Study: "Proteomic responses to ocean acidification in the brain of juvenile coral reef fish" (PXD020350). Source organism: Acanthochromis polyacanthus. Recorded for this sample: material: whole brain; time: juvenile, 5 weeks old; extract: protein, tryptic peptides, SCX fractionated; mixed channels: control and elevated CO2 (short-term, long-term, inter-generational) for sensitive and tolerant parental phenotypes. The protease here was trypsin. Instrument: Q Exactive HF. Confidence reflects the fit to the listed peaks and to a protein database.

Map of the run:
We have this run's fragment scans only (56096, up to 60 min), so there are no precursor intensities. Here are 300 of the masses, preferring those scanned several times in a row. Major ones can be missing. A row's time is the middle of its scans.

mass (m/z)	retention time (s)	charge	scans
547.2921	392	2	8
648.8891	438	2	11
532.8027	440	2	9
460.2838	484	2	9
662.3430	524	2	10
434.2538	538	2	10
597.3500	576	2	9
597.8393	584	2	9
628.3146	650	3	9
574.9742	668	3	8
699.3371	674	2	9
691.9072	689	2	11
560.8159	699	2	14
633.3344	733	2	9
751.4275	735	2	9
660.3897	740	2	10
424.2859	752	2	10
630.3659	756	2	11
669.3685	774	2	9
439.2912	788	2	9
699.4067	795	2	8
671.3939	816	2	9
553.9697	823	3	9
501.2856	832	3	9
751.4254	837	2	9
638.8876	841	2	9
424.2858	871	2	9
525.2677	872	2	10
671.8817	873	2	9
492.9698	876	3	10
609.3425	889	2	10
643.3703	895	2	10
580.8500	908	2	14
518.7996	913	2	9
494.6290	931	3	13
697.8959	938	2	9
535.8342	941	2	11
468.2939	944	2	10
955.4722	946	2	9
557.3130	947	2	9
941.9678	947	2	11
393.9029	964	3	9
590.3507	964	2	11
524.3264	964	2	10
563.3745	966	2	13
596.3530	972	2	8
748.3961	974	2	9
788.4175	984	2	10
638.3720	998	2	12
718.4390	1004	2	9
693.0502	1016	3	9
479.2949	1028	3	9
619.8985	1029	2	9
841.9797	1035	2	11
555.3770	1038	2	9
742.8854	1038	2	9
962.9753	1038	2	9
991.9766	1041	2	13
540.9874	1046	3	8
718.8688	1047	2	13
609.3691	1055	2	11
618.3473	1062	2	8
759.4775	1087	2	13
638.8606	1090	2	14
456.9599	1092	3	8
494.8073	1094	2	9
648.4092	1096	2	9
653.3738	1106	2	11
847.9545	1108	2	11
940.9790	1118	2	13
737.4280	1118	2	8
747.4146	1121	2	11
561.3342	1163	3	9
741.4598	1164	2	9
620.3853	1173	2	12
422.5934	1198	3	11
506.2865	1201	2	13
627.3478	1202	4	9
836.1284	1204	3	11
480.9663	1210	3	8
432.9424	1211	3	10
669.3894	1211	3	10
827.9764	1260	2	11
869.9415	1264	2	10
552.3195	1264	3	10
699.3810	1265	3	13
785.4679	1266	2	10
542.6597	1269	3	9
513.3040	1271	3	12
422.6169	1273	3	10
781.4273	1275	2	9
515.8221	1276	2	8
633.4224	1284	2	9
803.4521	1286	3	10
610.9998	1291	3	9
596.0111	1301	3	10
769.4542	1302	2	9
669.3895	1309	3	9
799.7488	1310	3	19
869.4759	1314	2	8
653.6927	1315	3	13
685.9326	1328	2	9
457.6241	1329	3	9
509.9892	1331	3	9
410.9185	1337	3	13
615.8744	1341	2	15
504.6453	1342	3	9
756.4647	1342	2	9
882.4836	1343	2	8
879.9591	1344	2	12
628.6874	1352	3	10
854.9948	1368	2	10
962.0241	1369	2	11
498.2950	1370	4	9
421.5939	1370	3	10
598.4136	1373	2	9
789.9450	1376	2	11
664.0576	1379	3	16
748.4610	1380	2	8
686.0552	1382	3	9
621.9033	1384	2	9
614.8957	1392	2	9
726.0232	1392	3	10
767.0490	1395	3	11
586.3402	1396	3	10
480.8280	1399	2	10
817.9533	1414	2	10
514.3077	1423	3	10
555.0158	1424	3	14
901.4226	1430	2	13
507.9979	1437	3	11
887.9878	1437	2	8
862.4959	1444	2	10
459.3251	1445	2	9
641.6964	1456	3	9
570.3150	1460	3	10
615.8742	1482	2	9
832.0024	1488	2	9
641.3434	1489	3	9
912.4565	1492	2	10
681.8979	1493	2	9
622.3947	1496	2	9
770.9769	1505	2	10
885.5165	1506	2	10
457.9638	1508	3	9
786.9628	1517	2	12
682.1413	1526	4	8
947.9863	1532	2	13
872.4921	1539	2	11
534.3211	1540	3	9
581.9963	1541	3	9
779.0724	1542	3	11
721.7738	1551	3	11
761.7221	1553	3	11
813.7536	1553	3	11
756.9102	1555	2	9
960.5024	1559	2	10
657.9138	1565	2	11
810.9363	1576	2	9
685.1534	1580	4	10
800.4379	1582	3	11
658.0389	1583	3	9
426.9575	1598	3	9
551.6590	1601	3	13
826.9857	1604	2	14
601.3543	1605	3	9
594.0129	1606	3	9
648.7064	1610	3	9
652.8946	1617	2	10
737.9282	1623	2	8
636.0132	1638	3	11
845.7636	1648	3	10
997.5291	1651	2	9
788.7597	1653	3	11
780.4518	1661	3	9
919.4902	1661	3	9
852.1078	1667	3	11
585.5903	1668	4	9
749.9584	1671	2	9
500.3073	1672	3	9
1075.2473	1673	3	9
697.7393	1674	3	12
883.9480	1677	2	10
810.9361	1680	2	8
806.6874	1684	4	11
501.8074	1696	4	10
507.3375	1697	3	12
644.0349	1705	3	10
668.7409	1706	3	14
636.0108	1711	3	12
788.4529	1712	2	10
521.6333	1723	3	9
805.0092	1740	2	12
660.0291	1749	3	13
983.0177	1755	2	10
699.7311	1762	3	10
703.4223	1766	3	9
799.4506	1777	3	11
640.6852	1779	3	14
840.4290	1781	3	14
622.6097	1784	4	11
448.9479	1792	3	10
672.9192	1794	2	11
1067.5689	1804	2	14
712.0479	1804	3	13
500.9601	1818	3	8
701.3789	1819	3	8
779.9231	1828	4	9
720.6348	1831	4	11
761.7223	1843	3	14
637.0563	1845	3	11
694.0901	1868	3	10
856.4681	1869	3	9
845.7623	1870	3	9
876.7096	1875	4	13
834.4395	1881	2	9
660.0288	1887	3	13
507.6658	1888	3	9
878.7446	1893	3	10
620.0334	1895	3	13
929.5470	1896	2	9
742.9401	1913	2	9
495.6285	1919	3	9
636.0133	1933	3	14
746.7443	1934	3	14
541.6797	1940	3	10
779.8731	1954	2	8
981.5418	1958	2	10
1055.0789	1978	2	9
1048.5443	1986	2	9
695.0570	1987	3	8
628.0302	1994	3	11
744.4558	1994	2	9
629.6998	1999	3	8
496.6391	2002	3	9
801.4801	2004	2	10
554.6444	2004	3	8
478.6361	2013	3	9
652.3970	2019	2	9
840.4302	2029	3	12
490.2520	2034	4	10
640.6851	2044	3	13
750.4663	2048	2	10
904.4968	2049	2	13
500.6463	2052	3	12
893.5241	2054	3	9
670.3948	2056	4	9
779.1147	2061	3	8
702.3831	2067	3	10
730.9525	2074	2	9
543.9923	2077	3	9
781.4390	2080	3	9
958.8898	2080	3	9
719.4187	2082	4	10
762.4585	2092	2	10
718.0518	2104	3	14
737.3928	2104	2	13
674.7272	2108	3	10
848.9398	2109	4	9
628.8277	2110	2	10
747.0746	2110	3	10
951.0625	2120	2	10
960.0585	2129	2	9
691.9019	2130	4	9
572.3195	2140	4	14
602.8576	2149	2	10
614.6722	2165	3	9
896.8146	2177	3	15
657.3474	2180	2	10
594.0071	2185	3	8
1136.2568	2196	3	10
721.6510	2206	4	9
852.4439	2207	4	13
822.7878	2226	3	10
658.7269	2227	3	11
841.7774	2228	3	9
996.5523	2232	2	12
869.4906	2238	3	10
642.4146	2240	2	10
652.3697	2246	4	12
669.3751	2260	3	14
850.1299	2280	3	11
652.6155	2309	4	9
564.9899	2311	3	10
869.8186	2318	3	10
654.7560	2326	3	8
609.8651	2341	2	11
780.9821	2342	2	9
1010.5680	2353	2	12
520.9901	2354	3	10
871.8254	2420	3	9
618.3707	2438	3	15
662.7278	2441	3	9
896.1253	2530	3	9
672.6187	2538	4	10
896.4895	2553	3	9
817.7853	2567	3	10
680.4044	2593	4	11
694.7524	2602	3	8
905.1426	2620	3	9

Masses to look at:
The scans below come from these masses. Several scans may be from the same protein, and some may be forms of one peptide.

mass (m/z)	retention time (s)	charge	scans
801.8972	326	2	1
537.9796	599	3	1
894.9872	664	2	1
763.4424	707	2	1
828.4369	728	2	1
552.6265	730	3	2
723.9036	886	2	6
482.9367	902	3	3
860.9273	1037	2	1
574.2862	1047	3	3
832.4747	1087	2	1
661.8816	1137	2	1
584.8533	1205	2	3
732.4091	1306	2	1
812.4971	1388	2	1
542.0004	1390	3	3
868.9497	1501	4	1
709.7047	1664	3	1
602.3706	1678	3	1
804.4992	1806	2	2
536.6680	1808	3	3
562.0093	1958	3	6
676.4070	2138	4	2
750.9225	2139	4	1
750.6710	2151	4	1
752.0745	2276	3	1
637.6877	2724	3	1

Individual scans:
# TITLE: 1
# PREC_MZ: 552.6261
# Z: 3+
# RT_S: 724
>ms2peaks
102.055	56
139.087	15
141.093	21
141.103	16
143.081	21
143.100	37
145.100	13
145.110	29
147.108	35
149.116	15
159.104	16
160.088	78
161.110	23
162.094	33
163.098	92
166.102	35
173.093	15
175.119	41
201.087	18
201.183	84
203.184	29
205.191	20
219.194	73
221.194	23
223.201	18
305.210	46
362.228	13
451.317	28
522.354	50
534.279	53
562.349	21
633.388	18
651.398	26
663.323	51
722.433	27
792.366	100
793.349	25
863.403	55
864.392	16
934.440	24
Proposed sequence: [+304.2054]-GGDEEAAAEK[+304.2054]A
Reliability: very strong, 99%
From: 40S ribosomal protein S25 (A0A3Q1EWT2)
Peak assignments:
522.35,y2
651.40,y3
722.43,y4
534.28,b3
663.32,b4
792.37,b5
863.40,b6
934.44,b7
633.39,y3-18
102.06,imm. E
305.21,tag ion

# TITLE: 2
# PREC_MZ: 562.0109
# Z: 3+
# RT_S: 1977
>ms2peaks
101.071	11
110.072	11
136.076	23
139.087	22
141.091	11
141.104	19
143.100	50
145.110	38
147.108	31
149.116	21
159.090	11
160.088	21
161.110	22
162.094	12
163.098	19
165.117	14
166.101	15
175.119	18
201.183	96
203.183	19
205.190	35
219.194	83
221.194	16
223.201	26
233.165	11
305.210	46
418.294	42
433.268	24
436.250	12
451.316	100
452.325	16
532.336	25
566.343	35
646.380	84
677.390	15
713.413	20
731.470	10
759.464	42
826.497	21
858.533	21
Proposed sequence: [+304.2054]-LNNLVLFDK[+304.2054]
Reliability: very strong, 99%
From: 40S ribosomal protein S25 (A0A3Q1EWT2)
Peak assignments:
451.32,y1
566.34,y2
713.41,y3
826.50,y4
418.29,b1
532.34,b2
646.38,b3
759.46,b4
858.53,b5
731.47,a4
305.21,tag ion

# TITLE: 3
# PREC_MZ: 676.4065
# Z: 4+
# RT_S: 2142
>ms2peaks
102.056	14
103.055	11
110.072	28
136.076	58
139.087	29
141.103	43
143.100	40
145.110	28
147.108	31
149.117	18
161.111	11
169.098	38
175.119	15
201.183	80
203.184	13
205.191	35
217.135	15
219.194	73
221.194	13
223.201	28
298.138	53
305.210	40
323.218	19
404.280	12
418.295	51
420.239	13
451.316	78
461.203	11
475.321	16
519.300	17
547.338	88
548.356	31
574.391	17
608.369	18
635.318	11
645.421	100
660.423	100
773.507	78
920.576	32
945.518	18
Proposed sequence: [+304.2054]-IEIIFPAEYPFK[+304.2054]PPK[+304.2054] selected as M+1
Reliability: very strong, 99%
From: E2 ubiquitin-conjugating enzyme (A0A3Q1FI87)
Peak assignments:
451.32,y1
645.42,y3
323.22,y3^2
418.30,b1
547.34,b2
660.42,b3
773.51,b4
920.58,b5
141.10,int(PA-28)
169.10,int(PA)
298.14,int(PAE)
461.20,int(PAEY)
102.06,imm. E
136.08,imm. Y
305.21,tag ion

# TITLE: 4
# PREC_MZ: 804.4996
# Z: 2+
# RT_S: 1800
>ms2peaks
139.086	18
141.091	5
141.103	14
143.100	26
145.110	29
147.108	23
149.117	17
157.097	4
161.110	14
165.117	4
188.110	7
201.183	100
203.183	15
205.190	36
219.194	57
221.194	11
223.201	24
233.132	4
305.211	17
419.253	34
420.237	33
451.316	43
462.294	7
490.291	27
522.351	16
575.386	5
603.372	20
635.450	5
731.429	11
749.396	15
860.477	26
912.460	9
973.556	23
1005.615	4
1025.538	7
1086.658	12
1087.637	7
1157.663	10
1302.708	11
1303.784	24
Proposed sequence: [+304.2054]-NALQELLAK[+304.2054]
Reliability: very strong, 99%
From: 40S ribosomal protein S25 (A0A3Q1EWT2)
Peak assignments:
451.32,y1
522.35,y2
1005.62,y6
419.25,b1
490.29,b2
603.37,b3
731.43,b4
860.48,b5
973.56,b6
1086.66,b7
1157.66,b8
462.29,a2
575.39,a3
305.21,tag ion

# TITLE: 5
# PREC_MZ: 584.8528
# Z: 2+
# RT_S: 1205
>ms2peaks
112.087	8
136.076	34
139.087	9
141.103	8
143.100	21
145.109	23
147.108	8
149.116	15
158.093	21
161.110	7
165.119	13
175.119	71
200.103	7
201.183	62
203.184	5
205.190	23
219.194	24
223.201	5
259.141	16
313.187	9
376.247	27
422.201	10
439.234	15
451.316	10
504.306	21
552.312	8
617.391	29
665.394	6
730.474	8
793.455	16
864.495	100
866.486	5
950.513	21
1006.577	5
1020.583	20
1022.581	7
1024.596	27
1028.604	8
Proposed sequence: [+304.2054]-AQLIYTR
Reliability: very strong, 99%
From: 40S ribosomal protein S25 (A0A3Q1EWT2)
Peak assignments:
175.12,y1
439.23,y3
552.31,y4
665.39,y5
793.46,y6
376.25,b1
504.31,b2
617.39,b3
730.47,b4
158.09,y1-17
259.14,y2-17
422.20,y3-17
112.09,imm. R-17
136.08,imm. Y

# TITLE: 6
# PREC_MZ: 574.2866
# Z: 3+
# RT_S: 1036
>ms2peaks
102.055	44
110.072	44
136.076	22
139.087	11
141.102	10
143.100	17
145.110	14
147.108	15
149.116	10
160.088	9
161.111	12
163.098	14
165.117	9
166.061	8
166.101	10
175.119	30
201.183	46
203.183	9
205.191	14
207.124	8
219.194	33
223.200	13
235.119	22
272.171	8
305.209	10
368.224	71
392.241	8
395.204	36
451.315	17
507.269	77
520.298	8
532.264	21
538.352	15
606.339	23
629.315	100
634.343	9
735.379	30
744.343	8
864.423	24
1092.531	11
Proposed sequence: [+304.2054]-SDVEELDPHGYR
Reliability: very strong, 99%
From: Thy-1 cell surface antigen (A0A3Q1GCH5)
Peak assignments:
175.12,y1
395.20,y3
532.26,y4
629.32,y5
744.34,y6
392.24,b1
507.27,b2
606.34,b3
735.38,b4
864.42,b5
1092.53,b7
207.12,int(PH-28)
235.12,int(PH)
102.06,imm. E
110.07,imm. H
136.08,imm. Y

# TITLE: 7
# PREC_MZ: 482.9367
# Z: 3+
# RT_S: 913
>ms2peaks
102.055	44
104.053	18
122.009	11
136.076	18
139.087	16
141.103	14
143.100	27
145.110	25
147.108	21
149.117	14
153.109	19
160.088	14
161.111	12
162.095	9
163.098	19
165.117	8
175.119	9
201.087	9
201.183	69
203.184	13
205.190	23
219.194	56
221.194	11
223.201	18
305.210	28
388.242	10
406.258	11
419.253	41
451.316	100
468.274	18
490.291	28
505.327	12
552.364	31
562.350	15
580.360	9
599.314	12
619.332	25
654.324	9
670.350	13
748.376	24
Proposed sequence: [+304.2054]-NAEEFTK[+304.2054]
Reliability: very strong, 99%
From: E2 ubiquitin-conjugating enzyme (A0A3Q1FI87)
Peak assignments:
451.32,y1
552.36,y2
419.25,b1
490.29,b2
619.33,b3
748.38,b4
102.06,imm. E
305.21,tag ion

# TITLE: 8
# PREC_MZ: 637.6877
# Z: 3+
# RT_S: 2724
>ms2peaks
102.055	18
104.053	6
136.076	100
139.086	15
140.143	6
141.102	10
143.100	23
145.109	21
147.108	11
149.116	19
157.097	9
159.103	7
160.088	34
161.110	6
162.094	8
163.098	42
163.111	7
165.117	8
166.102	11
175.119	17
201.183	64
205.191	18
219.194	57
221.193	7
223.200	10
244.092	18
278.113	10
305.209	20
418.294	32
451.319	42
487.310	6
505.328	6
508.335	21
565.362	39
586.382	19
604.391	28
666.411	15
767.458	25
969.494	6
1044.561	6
Proposed sequence: none found

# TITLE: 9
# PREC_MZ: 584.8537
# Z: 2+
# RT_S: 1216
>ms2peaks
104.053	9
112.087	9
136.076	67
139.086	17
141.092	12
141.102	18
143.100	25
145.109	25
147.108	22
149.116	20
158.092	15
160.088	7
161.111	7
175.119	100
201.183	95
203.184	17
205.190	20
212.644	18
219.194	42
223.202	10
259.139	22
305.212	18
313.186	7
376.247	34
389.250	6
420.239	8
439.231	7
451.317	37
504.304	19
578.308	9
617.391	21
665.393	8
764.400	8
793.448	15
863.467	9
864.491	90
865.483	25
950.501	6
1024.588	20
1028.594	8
Same precursor as scan 5 and at about the same time. The peaks in common include scan 5's b1, b2, b3, y1, y3, y5 and y6.
Proposed sequence: [+304.2054]-AQLIYTR
Reliability: very strong, 99%
From: 40S ribosomal protein S25 (A0A3Q1EWT2)
Peak assignments:
175.12,y1
439.23,y3
665.39,y5
793.45,y6
376.25,b1
504.30,b2
617.39,b3
158.09,y1-17
259.14,y2-17
112.09,imm. R-17
136.08,imm. Y
305.21,tag ion

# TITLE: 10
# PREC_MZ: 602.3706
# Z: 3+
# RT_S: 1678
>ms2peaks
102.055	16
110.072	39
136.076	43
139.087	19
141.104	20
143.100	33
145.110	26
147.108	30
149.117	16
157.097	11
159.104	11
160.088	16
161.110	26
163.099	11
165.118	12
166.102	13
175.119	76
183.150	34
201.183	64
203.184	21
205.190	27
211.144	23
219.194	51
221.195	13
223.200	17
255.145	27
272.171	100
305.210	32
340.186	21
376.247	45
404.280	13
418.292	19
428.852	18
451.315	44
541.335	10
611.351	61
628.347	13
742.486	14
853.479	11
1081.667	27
Proposed sequence: [+304.2054]-RPLAPLEIPLEPR
Reliability: very strong, 99%
From: Metal transporter (A0A3Q1FY08)
Peak assignments:
175.12,y1
272.17,y2
611.35,y5
853.48,y7
742.49,b4
1081.67,b7
541.34,b7^2
255.15,y2-17
340.19,int(PLE)
102.06,imm. E
305.21,tag ion

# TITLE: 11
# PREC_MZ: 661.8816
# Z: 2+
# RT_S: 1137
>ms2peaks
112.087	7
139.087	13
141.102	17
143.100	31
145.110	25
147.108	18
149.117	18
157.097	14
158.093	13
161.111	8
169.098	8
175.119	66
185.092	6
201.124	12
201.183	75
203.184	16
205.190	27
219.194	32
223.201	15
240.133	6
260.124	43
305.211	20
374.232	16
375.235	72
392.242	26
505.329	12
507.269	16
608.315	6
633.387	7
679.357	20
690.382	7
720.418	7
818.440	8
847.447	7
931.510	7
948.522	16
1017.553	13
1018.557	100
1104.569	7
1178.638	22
Proposed sequence: [+304.2054]-SLQSIDTVR
Reliability: very strong, 99%
From: Galectin (A0A3Q1H1U2)
Peak assignments:
175.12,y1
375.24,y3
690.38,y6
818.44,y7
931.51,y8
392.24,b1
505.33,b2
633.39,b3
720.42,b4
948.52,b6
158.09,y1-17
112.09,imm. R-17
305.21,tag ion

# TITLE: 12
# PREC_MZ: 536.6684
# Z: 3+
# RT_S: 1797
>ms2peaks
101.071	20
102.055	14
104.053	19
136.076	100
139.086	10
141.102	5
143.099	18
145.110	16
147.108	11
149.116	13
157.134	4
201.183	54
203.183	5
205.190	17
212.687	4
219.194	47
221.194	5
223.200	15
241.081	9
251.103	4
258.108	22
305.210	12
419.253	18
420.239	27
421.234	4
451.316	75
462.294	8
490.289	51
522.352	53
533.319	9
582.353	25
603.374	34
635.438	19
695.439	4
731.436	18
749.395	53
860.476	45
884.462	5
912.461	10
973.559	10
Same neutral mass as scan 4, at another charge and at about the same time. The peaks in common include scan 4's b1, b2, b3, b4, b5, b6, y1 and y2.
Proposed sequence: [+304.2054]-NALQELLAK[+304.2054]
Reliability: very strong, 99%
From: 40S ribosomal protein S25 (A0A3Q1EWT2)
Peak assignments:
451.32,y1
522.35,y2
635.44,y3
419.25,b1
490.29,b2
603.37,b3
731.44,b4
860.48,b5
973.56,b6
462.29,a2
101.07,imm. Q
102.06,imm. E
305.21,tag ion

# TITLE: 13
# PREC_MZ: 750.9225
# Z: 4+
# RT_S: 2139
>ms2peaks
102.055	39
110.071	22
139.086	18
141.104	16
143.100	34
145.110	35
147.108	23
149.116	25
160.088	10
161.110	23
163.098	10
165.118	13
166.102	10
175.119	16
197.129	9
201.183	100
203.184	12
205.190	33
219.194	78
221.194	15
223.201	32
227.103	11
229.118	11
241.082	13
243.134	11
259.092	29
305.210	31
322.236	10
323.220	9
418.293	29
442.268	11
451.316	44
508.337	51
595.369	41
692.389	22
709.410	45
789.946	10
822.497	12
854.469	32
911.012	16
Proposed sequence: [+304.2054]-LAEK[+304.2054]GDGGLEELVEELNSGK[+304.2054] selected as M+1
Reliability: strong, 90%
From: Drebrin-like b (A0A3Q1FQL8)
Peak assignments:
451.32,y1
508.34,y2
595.37,y3
709.41,y4
822.50,y5
418.29,b1
789.95,b10^2
854.47,b11^2
911.01,b12^2
692.39,y4-17
102.06,imm. E
305.21,tag ion

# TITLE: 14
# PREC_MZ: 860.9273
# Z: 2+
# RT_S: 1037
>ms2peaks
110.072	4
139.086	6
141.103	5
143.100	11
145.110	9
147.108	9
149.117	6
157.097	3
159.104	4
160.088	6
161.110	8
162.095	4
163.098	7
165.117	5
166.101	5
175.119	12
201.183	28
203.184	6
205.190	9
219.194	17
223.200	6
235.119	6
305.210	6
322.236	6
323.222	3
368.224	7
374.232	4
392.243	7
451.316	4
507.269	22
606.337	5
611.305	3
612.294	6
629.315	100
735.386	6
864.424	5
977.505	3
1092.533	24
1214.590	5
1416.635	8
Same neutral mass as scan 6, in a different charge state and at about the same time. Recurring here: that scan's b1, b2, b3, b4, b5, b7, y1 and y5.
Proposed sequence: [+304.2054]-SDVEELDPHGYR
Reliability: very strong, 99%
From: Thy-1 cell surface antigen (A0A3Q1GCH5)
Peak assignments:
175.12,y1
629.32,y5
1214.59,y10
392.24,b1
507.27,b2
606.34,b3
735.39,b4
864.42,b5
977.51,b6
1092.53,b7
612.29,y5-17
235.12,int(PH)
110.07,imm. H
305.21,tag ion

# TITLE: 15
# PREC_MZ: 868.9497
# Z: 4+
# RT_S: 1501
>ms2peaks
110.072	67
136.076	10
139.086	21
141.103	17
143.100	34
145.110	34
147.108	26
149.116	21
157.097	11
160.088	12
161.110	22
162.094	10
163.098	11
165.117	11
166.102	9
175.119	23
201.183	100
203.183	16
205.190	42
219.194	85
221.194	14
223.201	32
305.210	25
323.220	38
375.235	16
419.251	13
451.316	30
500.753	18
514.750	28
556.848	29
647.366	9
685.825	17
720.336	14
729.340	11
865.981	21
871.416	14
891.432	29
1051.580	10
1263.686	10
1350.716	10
Proposed sequence: [+304.2054]-NVEEDHLNDSLGNPGLISPDK[+304.2054]EDLSR selected as M+1
Reliability: strong, 90%
From: Galectin (A0A3Q1H1U2)
Peak assignments:
175.12,y1
375.24,y3
1263.69,y8
1350.72,y9
865.98,y13^2
1051.58,y17^2
419.25,b1
647.37,b3
891.43,b5
514.75,b6^2
685.83,b9^2
729.34,b10^2
871.42,b13^2
720.34,b10-18^2
110.07,imm. H
305.21,tag ion

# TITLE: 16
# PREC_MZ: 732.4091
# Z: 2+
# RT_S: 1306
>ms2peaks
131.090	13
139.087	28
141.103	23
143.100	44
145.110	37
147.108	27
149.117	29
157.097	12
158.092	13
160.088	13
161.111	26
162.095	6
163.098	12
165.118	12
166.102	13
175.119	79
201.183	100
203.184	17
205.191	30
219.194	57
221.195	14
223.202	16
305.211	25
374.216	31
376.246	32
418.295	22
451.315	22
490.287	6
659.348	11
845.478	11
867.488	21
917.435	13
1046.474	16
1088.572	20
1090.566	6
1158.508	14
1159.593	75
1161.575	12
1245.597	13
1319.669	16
Proposed sequence: [+304.2054]-ANEAASLISQR
Reliability: strong, 90%
From: Drebrin-like b (A0A3Q1FQL8)
Peak assignments:
175.12,y1
845.48,y8
1088.57,y10
376.25,b1
490.29,b2
158.09,y1-17
305.21,tag ion

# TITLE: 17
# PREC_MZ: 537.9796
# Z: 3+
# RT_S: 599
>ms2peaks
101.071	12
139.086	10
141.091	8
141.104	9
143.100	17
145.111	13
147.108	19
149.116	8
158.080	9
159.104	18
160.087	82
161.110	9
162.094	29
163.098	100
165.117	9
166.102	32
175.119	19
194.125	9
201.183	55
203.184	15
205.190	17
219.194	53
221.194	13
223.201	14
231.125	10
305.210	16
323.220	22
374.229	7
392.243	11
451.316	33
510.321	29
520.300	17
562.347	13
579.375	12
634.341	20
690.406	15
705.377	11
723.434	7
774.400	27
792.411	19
Proposed sequence: [+304.2054]-SQNASIQQK[+304.2054]
Reliability: very strong, 99%
From: Ubiquitin associated protein 2-like (A0A3Q1EJQ3)
Peak assignments:
451.32,y1
579.38,y2
392.24,b1
520.30,b2
634.34,b3
705.38,b4
792.41,b5
562.35,y2-17
690.41,y3-17
774.40,b5-18
101.07,imm. Q
305.21,tag ion

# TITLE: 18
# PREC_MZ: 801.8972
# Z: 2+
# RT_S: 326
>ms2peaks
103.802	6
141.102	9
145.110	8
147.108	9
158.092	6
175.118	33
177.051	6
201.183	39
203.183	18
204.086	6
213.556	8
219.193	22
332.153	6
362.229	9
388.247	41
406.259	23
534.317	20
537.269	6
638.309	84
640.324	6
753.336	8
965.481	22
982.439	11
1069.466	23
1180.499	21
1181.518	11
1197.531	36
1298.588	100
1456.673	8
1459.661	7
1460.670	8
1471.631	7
Proposed sequence: [+304.2054]-TQSTQDTTSSSR
Reliability: very strong, 99%
From: Ubiquitin-associated protein 2-like (A0A3Q1F1S7)
Peak assignments:
175.12,y1
638.31,y6
753.34,y7
982.44,y9
1069.47,y10
1197.53,y11
406.26,b1
534.32,b2
965.48,b6
158.09,y1-17
332.15,y3-17
1180.50,y11-17

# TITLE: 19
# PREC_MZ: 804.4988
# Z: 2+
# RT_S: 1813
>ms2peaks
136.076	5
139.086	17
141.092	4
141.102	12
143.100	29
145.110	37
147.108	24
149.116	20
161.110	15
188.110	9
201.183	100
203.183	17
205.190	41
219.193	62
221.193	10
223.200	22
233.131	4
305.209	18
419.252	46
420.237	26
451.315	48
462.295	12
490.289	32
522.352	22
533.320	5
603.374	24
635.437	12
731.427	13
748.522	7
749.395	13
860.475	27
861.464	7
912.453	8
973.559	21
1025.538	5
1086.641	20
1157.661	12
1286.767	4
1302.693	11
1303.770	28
The same neutral mass as scan 12, at another charge and at about the same time. Shared peaks include that scan's b2, b3, b4, b5, b6, y1, y2 and y3.
Proposed sequence: [+304.2054]-NALQELLAK[+304.2054]
Reliability: very strong, 99%
From: 40S ribosomal protein S25 (A0A3Q1EWT2)
Peak assignments:
451.32,y1
522.35,y2
635.44,y3
748.52,y4
419.25,b1
490.29,b2
603.37,b3
731.43,b4
860.48,b5
973.56,b6
1086.64,b7
1157.66,b8
462.30,a2
305.21,tag ion

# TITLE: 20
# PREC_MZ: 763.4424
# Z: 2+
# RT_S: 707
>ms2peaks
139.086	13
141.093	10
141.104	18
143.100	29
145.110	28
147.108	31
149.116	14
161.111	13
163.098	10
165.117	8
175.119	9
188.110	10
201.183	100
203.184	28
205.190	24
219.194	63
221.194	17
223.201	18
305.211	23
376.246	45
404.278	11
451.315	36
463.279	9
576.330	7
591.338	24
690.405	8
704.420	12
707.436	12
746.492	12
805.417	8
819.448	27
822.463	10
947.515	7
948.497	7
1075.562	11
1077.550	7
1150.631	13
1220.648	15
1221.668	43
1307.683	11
Proposed sequence: [+304.2054]-ASQIDQQK[+304.2054]
Reliability: very strong, 99%
From: Drebrin-like b (A0A3Q1FQL8)
Peak assignments:
451.32,y1
707.44,y3
822.46,y4
1150.63,y7
376.25,b1
463.28,b2
591.34,b3
704.42,b4
819.45,b5
1075.56,b7
690.41,y3-17
305.21,tag ion

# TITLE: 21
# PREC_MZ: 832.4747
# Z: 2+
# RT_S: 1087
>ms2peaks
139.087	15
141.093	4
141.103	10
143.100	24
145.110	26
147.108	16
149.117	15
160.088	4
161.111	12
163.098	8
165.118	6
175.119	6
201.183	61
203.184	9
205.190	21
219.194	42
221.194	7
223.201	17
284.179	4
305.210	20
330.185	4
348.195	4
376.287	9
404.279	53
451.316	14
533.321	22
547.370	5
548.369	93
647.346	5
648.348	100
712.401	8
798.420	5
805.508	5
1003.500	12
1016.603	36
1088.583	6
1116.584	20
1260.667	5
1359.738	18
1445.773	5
Proposed sequence: [+304.2054]-VEDPNSGLPK[+304.2054]
Reliability: very strong, 99%
From: Drebrin-like b (A0A3Q1FQL8)
Peak assignments:
451.32,y1
548.37,y2
805.51,y5
1016.60,y7
1260.67,y9
404.28,b1
533.32,b2
648.35,b3
1003.50,b7
1116.58,b8
376.29,a1
1088.58,a8
305.21,tag ion

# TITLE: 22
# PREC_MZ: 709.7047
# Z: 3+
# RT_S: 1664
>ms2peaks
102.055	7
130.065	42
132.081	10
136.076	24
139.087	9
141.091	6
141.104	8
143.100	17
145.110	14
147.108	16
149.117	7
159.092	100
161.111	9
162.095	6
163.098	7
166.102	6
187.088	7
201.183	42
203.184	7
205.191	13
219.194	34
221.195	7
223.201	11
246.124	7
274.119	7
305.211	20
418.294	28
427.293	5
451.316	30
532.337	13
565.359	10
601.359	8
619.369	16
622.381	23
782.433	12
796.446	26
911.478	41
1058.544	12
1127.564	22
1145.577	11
Proposed sequence: [+304.2054]-INSYEFSWSSGNK[+304.2054]
Reliability: very strong, 99%
From: Thy-1 cell surface antigen (A0A3Q1GCH5)
Peak assignments:
451.32,y1
565.36,y2
622.38,y3
796.45,y5
418.29,b1
532.34,b2
619.37,b3
782.43,b4
911.48,b5
1058.54,b6
1145.58,b7
601.36,b3-18
1127.56,b7-18
246.12,int(SW-28)
274.12,int(SW)
102.06,imm. E
136.08,imm. Y
159.09,imm. W
305.21,tag ion

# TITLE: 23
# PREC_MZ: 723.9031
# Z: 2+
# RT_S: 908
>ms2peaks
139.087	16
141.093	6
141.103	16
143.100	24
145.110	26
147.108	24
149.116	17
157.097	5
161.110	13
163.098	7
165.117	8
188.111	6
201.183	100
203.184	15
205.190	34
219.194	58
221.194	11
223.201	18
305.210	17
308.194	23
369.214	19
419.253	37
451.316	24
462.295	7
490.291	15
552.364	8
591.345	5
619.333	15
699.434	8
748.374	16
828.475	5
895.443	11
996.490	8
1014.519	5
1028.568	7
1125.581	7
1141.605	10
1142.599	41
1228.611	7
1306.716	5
The same neutral mass as scan 7, in a different charge state and at about the same time. The peaks in common include that scan's b1, b2, b3, b4, y1 and y2.
Proposed sequence: [+304.2054]-NAEEFTK[+304.2054]
Reliability: very strong, 99%
From: E2 ubiquitin-conjugating enzyme (A0A3Q1FI87)
Peak assignments:
451.32,y1
552.36,y2
699.43,y3
828.48,y4
419.25,b1
490.29,b2
619.33,b3
748.37,b4
895.44,b5
996.49,b6
462.30,a2
305.21,tag ion

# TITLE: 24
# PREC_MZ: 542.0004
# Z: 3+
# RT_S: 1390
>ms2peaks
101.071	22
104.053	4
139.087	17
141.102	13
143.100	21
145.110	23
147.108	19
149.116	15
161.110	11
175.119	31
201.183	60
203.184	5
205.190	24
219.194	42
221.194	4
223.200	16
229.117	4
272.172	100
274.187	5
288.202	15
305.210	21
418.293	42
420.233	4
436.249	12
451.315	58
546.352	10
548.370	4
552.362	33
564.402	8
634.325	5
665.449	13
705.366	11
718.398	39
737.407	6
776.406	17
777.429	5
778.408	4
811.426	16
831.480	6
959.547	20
Proposed sequence: [+304.2054]-IQGDLQITK[+304.2054]
Reliability: very strong, 99%
From: Galectin (A0A3Q1H1U2)
Peak assignments:
451.32,y1
552.36,y2
665.45,y3
418.29,b1
546.35,b2
718.40,b4
831.48,b5
959.55,b6
101.07,imm. Q
305.21,tag ion

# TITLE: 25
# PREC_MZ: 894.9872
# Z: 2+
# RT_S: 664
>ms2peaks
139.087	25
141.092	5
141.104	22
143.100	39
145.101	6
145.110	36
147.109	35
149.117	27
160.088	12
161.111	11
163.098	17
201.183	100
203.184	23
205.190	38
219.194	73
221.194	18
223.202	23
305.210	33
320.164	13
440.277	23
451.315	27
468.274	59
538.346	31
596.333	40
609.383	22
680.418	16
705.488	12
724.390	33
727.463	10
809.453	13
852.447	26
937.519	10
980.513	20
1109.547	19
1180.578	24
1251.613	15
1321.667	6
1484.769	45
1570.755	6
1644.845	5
Proposed sequence: [+304.2054]-YQQQQEAASK[+304.2054]
Reliability: very strong, 99%
From: Drebrin-like b (A0A3Q1FQL8)
Peak assignments:
451.32,y1
538.35,y2
609.38,y3
680.42,y4
809.45,y5
937.52,y6
468.27,b1
596.33,b2
724.39,b3
852.45,b4
980.51,b5
1109.55,b6
1180.58,b7
1251.61,b8
440.28,a1
305.21,tag ion

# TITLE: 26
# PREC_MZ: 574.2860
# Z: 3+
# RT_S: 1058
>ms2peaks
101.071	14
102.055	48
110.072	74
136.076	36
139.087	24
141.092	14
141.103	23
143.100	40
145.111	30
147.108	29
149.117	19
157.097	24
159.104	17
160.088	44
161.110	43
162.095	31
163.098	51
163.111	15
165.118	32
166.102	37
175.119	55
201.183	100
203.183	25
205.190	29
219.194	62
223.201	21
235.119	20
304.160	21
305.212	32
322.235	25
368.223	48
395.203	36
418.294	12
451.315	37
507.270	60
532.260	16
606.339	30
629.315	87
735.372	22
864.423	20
The same precursor as scan 6 and at about the same time. Recurring here: scan 6's b2, b3, b5, y1, y3, y4 and y5.
Proposed sequence: [+304.2054]-SDVEELDPHGYR
Reliability: very strong, 99%
From: Thy-1 cell surface antigen (A0A3Q1GCH5)
Peak assignments:
175.12,y1
395.20,y3
532.26,y4
629.32,y5
507.27,b2
606.34,b3
864.42,b5
102.06,imm. E
110.07,imm. H
136.08,imm. Y
305.21,tag ion

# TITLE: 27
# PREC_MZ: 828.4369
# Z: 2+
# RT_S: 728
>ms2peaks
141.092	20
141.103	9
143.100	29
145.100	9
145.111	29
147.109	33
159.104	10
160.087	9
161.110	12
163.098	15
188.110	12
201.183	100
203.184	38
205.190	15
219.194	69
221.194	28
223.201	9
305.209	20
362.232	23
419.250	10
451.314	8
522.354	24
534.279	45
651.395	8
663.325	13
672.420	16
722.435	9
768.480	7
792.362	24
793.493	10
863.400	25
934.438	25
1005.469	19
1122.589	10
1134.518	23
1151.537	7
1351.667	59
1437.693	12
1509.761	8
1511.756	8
The same neutral mass as scan 1, in a different charge state and at about the same time. The peaks in common include that scan's b3, b4, b5, b6, b7, y2, y3 and y4.
Proposed sequence: [+304.2054]-GGDEEAAAEK[+304.2054]A
Reliability: very strong, 99%
From: 40S ribosomal protein S25 (A0A3Q1EWT2)
Peak assignments:
522.35,y2
651.40,y3
722.44,y4
1122.59,y8
362.23,b1
419.25,b2
534.28,b3
663.33,b4
792.36,b5
863.40,b6
934.44,b7
1005.47,b8
1134.52,b9
305.21,tag ion

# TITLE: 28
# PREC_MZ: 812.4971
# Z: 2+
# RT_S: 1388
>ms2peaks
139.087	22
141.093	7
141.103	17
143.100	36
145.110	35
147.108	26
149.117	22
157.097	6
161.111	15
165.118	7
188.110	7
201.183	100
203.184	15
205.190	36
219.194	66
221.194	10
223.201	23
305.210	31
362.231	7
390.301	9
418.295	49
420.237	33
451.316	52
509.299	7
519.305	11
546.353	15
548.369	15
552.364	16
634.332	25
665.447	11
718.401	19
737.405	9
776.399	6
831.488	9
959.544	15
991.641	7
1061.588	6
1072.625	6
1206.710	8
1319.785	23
Same neutral mass as scan 24, at another charge and at about the same time. Recurring here: scan 24's b1, b2, b4, b5, b6, y1, y2 and y3.
Proposed sequence: [+304.2054]-IQGDLQITK[+304.2054]
Reliability: very strong, 99%
From: Galectin (A0A3Q1H1U2)
Peak assignments:
451.32,y1
552.36,y2
665.45,y3
418.30,b1
546.35,b2
718.40,b4
831.49,b5
959.54,b6
1072.63,b7
390.30,a1
305.21,tag ion

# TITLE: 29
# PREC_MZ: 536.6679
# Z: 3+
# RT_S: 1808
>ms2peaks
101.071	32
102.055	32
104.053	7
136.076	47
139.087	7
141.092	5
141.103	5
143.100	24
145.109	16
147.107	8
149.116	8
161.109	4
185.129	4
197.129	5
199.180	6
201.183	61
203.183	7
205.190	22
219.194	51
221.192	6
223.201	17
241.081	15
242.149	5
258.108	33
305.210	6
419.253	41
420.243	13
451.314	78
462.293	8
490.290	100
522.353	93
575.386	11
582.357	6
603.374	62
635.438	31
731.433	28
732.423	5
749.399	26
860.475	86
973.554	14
The same neutral mass as scan 19, at another charge and at about the same time. The peaks in common include that scan's b2, b3, b4, b5, b6, y1, y2 and y3.
Proposed sequence: [+304.2054]-NALQELLAK[+304.2054]
Reliability: very strong, 99%
From: 40S ribosomal protein S25 (A0A3Q1EWT2)
Peak assignments:
451.31,y1
522.35,y2
635.44,y3
419.25,b1
490.29,b2
603.37,b3
731.43,b4
860.48,b5
973.55,b6
462.29,a2
575.39,a3
185.13,int(AL)
242.15,int(LQ)
258.11,int(QE)
101.07,imm. Q
102.06,imm. E
305.21,tag ion

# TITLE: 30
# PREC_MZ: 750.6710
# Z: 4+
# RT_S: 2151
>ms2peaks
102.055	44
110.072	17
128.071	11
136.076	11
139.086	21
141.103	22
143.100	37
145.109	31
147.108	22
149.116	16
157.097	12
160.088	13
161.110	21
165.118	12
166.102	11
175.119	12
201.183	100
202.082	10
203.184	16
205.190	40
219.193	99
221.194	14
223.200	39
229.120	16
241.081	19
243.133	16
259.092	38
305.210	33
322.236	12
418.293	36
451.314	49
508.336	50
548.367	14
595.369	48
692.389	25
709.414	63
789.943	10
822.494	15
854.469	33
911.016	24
Proposed sequence: [+304.2054]-LAEK[+304.2054]GDGGLEELVEELNSGK[+304.2054]
Reliability: strong, 90%
From: Drebrin-like b (A0A3Q1FQL8)
Peak assignments:
451.31,y1
508.34,y2
595.37,y3
709.41,y4
822.49,y5
418.29,b1
789.94,b10^2
854.47,b11^2
911.02,b12^2
692.39,y4-17
102.06,imm. E
305.21,tag ion

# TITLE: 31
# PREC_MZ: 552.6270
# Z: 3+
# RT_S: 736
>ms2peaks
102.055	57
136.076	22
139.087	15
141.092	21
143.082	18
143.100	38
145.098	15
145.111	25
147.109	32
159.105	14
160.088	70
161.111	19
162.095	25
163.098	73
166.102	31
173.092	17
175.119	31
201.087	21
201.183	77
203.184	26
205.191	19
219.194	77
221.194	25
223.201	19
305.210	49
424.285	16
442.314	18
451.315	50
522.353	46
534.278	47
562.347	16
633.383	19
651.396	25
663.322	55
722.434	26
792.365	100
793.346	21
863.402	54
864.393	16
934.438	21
Same neutral mass as scan 27, in a different charge state and at about the same time. Shared peaks include that scan's b3, b4, b5, b6, b7, y2, y3 and y4.
Proposed sequence: [+304.2054]-GGDEEAAAEK[+304.2054]A
Reliability: very strong, 99%
From: 40S ribosomal protein S25 (A0A3Q1EWT2)
Peak assignments:
522.35,y2
651.40,y3
722.43,y4
534.28,b3
663.32,b4
792.37,b5
863.40,b6
934.44,b7
633.38,y3-18
102.06,imm. E
305.21,tag ion

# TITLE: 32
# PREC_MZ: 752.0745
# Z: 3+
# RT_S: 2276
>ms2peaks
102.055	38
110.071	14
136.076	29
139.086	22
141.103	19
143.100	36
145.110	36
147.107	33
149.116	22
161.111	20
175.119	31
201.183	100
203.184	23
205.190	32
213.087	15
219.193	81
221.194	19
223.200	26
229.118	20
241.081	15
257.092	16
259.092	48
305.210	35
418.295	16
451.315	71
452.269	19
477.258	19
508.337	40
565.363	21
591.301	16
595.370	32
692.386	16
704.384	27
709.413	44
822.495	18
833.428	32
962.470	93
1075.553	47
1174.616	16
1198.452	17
Compared with scan 30, this peptide measures about 745.45 Da lighter. Recurring here: that scan's y1, y2, y3, y4 and y5.
Proposed sequence: [+304.2054]-GDGGLEELVEELNSGK[+304.2054]
Reliability: very strong, 99%
From: Drebrin-like b (A0A3Q1FQL8)
Peak assignments:
451.32,y1
508.34,y2
595.37,y3
709.41,y4
822.50,y5
477.26,b2
591.30,b4
704.38,b5
833.43,b6
962.47,b7
1075.55,b8
1174.62,b9
692.39,y4-17
102.06,imm. E
305.21,tag ion

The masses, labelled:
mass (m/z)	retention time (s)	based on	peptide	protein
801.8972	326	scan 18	[+304.2054]-TQSTQDTTSSSR	Ubiquitin-associated protein 2-like (A0A3Q1F1S7)
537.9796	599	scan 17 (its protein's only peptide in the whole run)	[+304.2054]-SQNASIQQK[+304.2054]	Ubiquitin associated protein 2-like (A0A3Q1EJQ3) (rests on one peptide)
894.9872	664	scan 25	[+304.2054]-YQQQQEAASK[+304.2054]	Drebrin-like b (A0A3Q1FQL8)
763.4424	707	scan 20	[+304.2054]-ASQIDQQK[+304.2054]	Drebrin-like b (A0A3Q1FQL8)
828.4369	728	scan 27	[+304.2054]-GGDEEAAAEK[+304.2054]A	40S ribosomal protein S25 (A0A3Q1EWT2)
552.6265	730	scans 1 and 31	[+304.2054]-GGDEEAAAEK[+304.2054]A	40S ribosomal protein S25 (A0A3Q1EWT2)
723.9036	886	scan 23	[+304.2054]-NAEEFTK[+304.2054]	E2 ubiquitin-conjugating enzyme (A0A3Q1FI87)
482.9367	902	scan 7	[+304.2054]-NAEEFTK[+304.2054]	E2 ubiquitin-conjugating enzyme (A0A3Q1FI87)
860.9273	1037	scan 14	[+304.2054]-SDVEELDPHGYR	Thy-1 cell surface antigen (A0A3Q1GCH5)
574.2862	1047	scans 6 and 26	[+304.2054]-SDVEELDPHGYR	Thy-1 cell surface antigen (A0A3Q1GCH5)
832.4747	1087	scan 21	[+304.2054]-VEDPNSGLPK[+304.2054]	Drebrin-like b (A0A3Q1FQL8)
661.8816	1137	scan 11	[+304.2054]-SLQSIDTVR	Galectin (A0A3Q1H1U2)
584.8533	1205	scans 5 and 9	[+304.2054]-AQLIYTR	40S ribosomal protein S25 (A0A3Q1EWT2)
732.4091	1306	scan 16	[+304.2054]-ANEAASLISQR	Drebrin-like b (A0A3Q1FQL8)
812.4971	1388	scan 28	[+304.2054]-IQGDLQITK[+304.2054]	Galectin (A0A3Q1H1U2)
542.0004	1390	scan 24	[+304.2054]-IQGDLQITK[+304.2054]	Galectin (A0A3Q1H1U2)
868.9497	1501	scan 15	[+304.2054]-NVEEDHLNDSLGNPGLISPDK[+304.2054]EDLSR selected as M+1	Galectin (A0A3Q1H1U2)
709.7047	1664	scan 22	[+304.2054]-INSYEFSWSSGNK[+304.2054]	Thy-1 cell surface antigen (A0A3Q1GCH5)
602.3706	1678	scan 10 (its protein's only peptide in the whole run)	[+304.2054]-RPLAPLEIPLEPR	Metal transporter (A0A3Q1FY08) (rests on one peptide)
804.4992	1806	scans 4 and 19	[+304.2054]-NALQELLAK[+304.2054]	40S ribosomal protein S25 (A0A3Q1EWT2)
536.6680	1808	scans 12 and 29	[+304.2054]-NALQELLAK[+304.2054]	40S ribosomal protein S25 (A0A3Q1EWT2)
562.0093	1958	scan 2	[+304.2054]-LNNLVLFDK[+304.2054]	40S ribosomal protein S25 (A0A3Q1EWT2)
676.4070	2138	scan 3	[+304.2054]-IEIIFPAEYPFK[+304.2054]PPK[+304.2054] selected as M+1	E2 ubiquitin-conjugating enzyme (A0A3Q1FI87)
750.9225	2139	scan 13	[+304.2054]-LAEK[+304.2054]GDGGLEELVEELNSGK[+304.2054] selected as M+1	Drebrin-like b (A0A3Q1FQL8)
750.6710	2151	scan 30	[+304.2054]-LAEK[+304.2054]GDGGLEELVEELNSGK[+304.2054]	Drebrin-like b (A0A3Q1FQL8)
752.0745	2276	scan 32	[+304.2054]-GDGGLEELVEELNSGK[+304.2054]	Drebrin-like b (A0A3Q1FQL8)
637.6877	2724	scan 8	unknown	-

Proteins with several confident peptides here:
- Scans 1, 2, 4, 5, 9, 12, 19, 27, 29 and 31: 4 peptides of 40S ribosomal protein S25 (A0A3Q1EWT2). These scans cover residues 67-75, 109-117, 128-134 and 138-148 of its 148 residues.
- Scans 3, 7 and 23: 2 peptides of E2 ubiquitin-conjugating enzyme (A0A3Q1FI87). These scans cover residues 53-67 and 139-145 of its 154 residues.
- Scans 6, 14, 22 and 26: 2 peptides of Thy-1 cell surface antigen (A0A3Q1GCH5). These scans cover residues 121-133 and 154-165 of its 228 residues.
- Scans 11, 15, 24 and 28: 3 peptides of Galectin (A0A3Q1H1U2). These scans cover residues 15-40 and 162-179 of its 181 residues.
- Scans 13, 16, 20, 21, 25, 30 and 32: 6 peptides of Drebrin-like b (A0A3Q1FQL8). These scans cover residues 42-61, 69-78, 229-236, 238-247 and 277-287 of its 477 residues.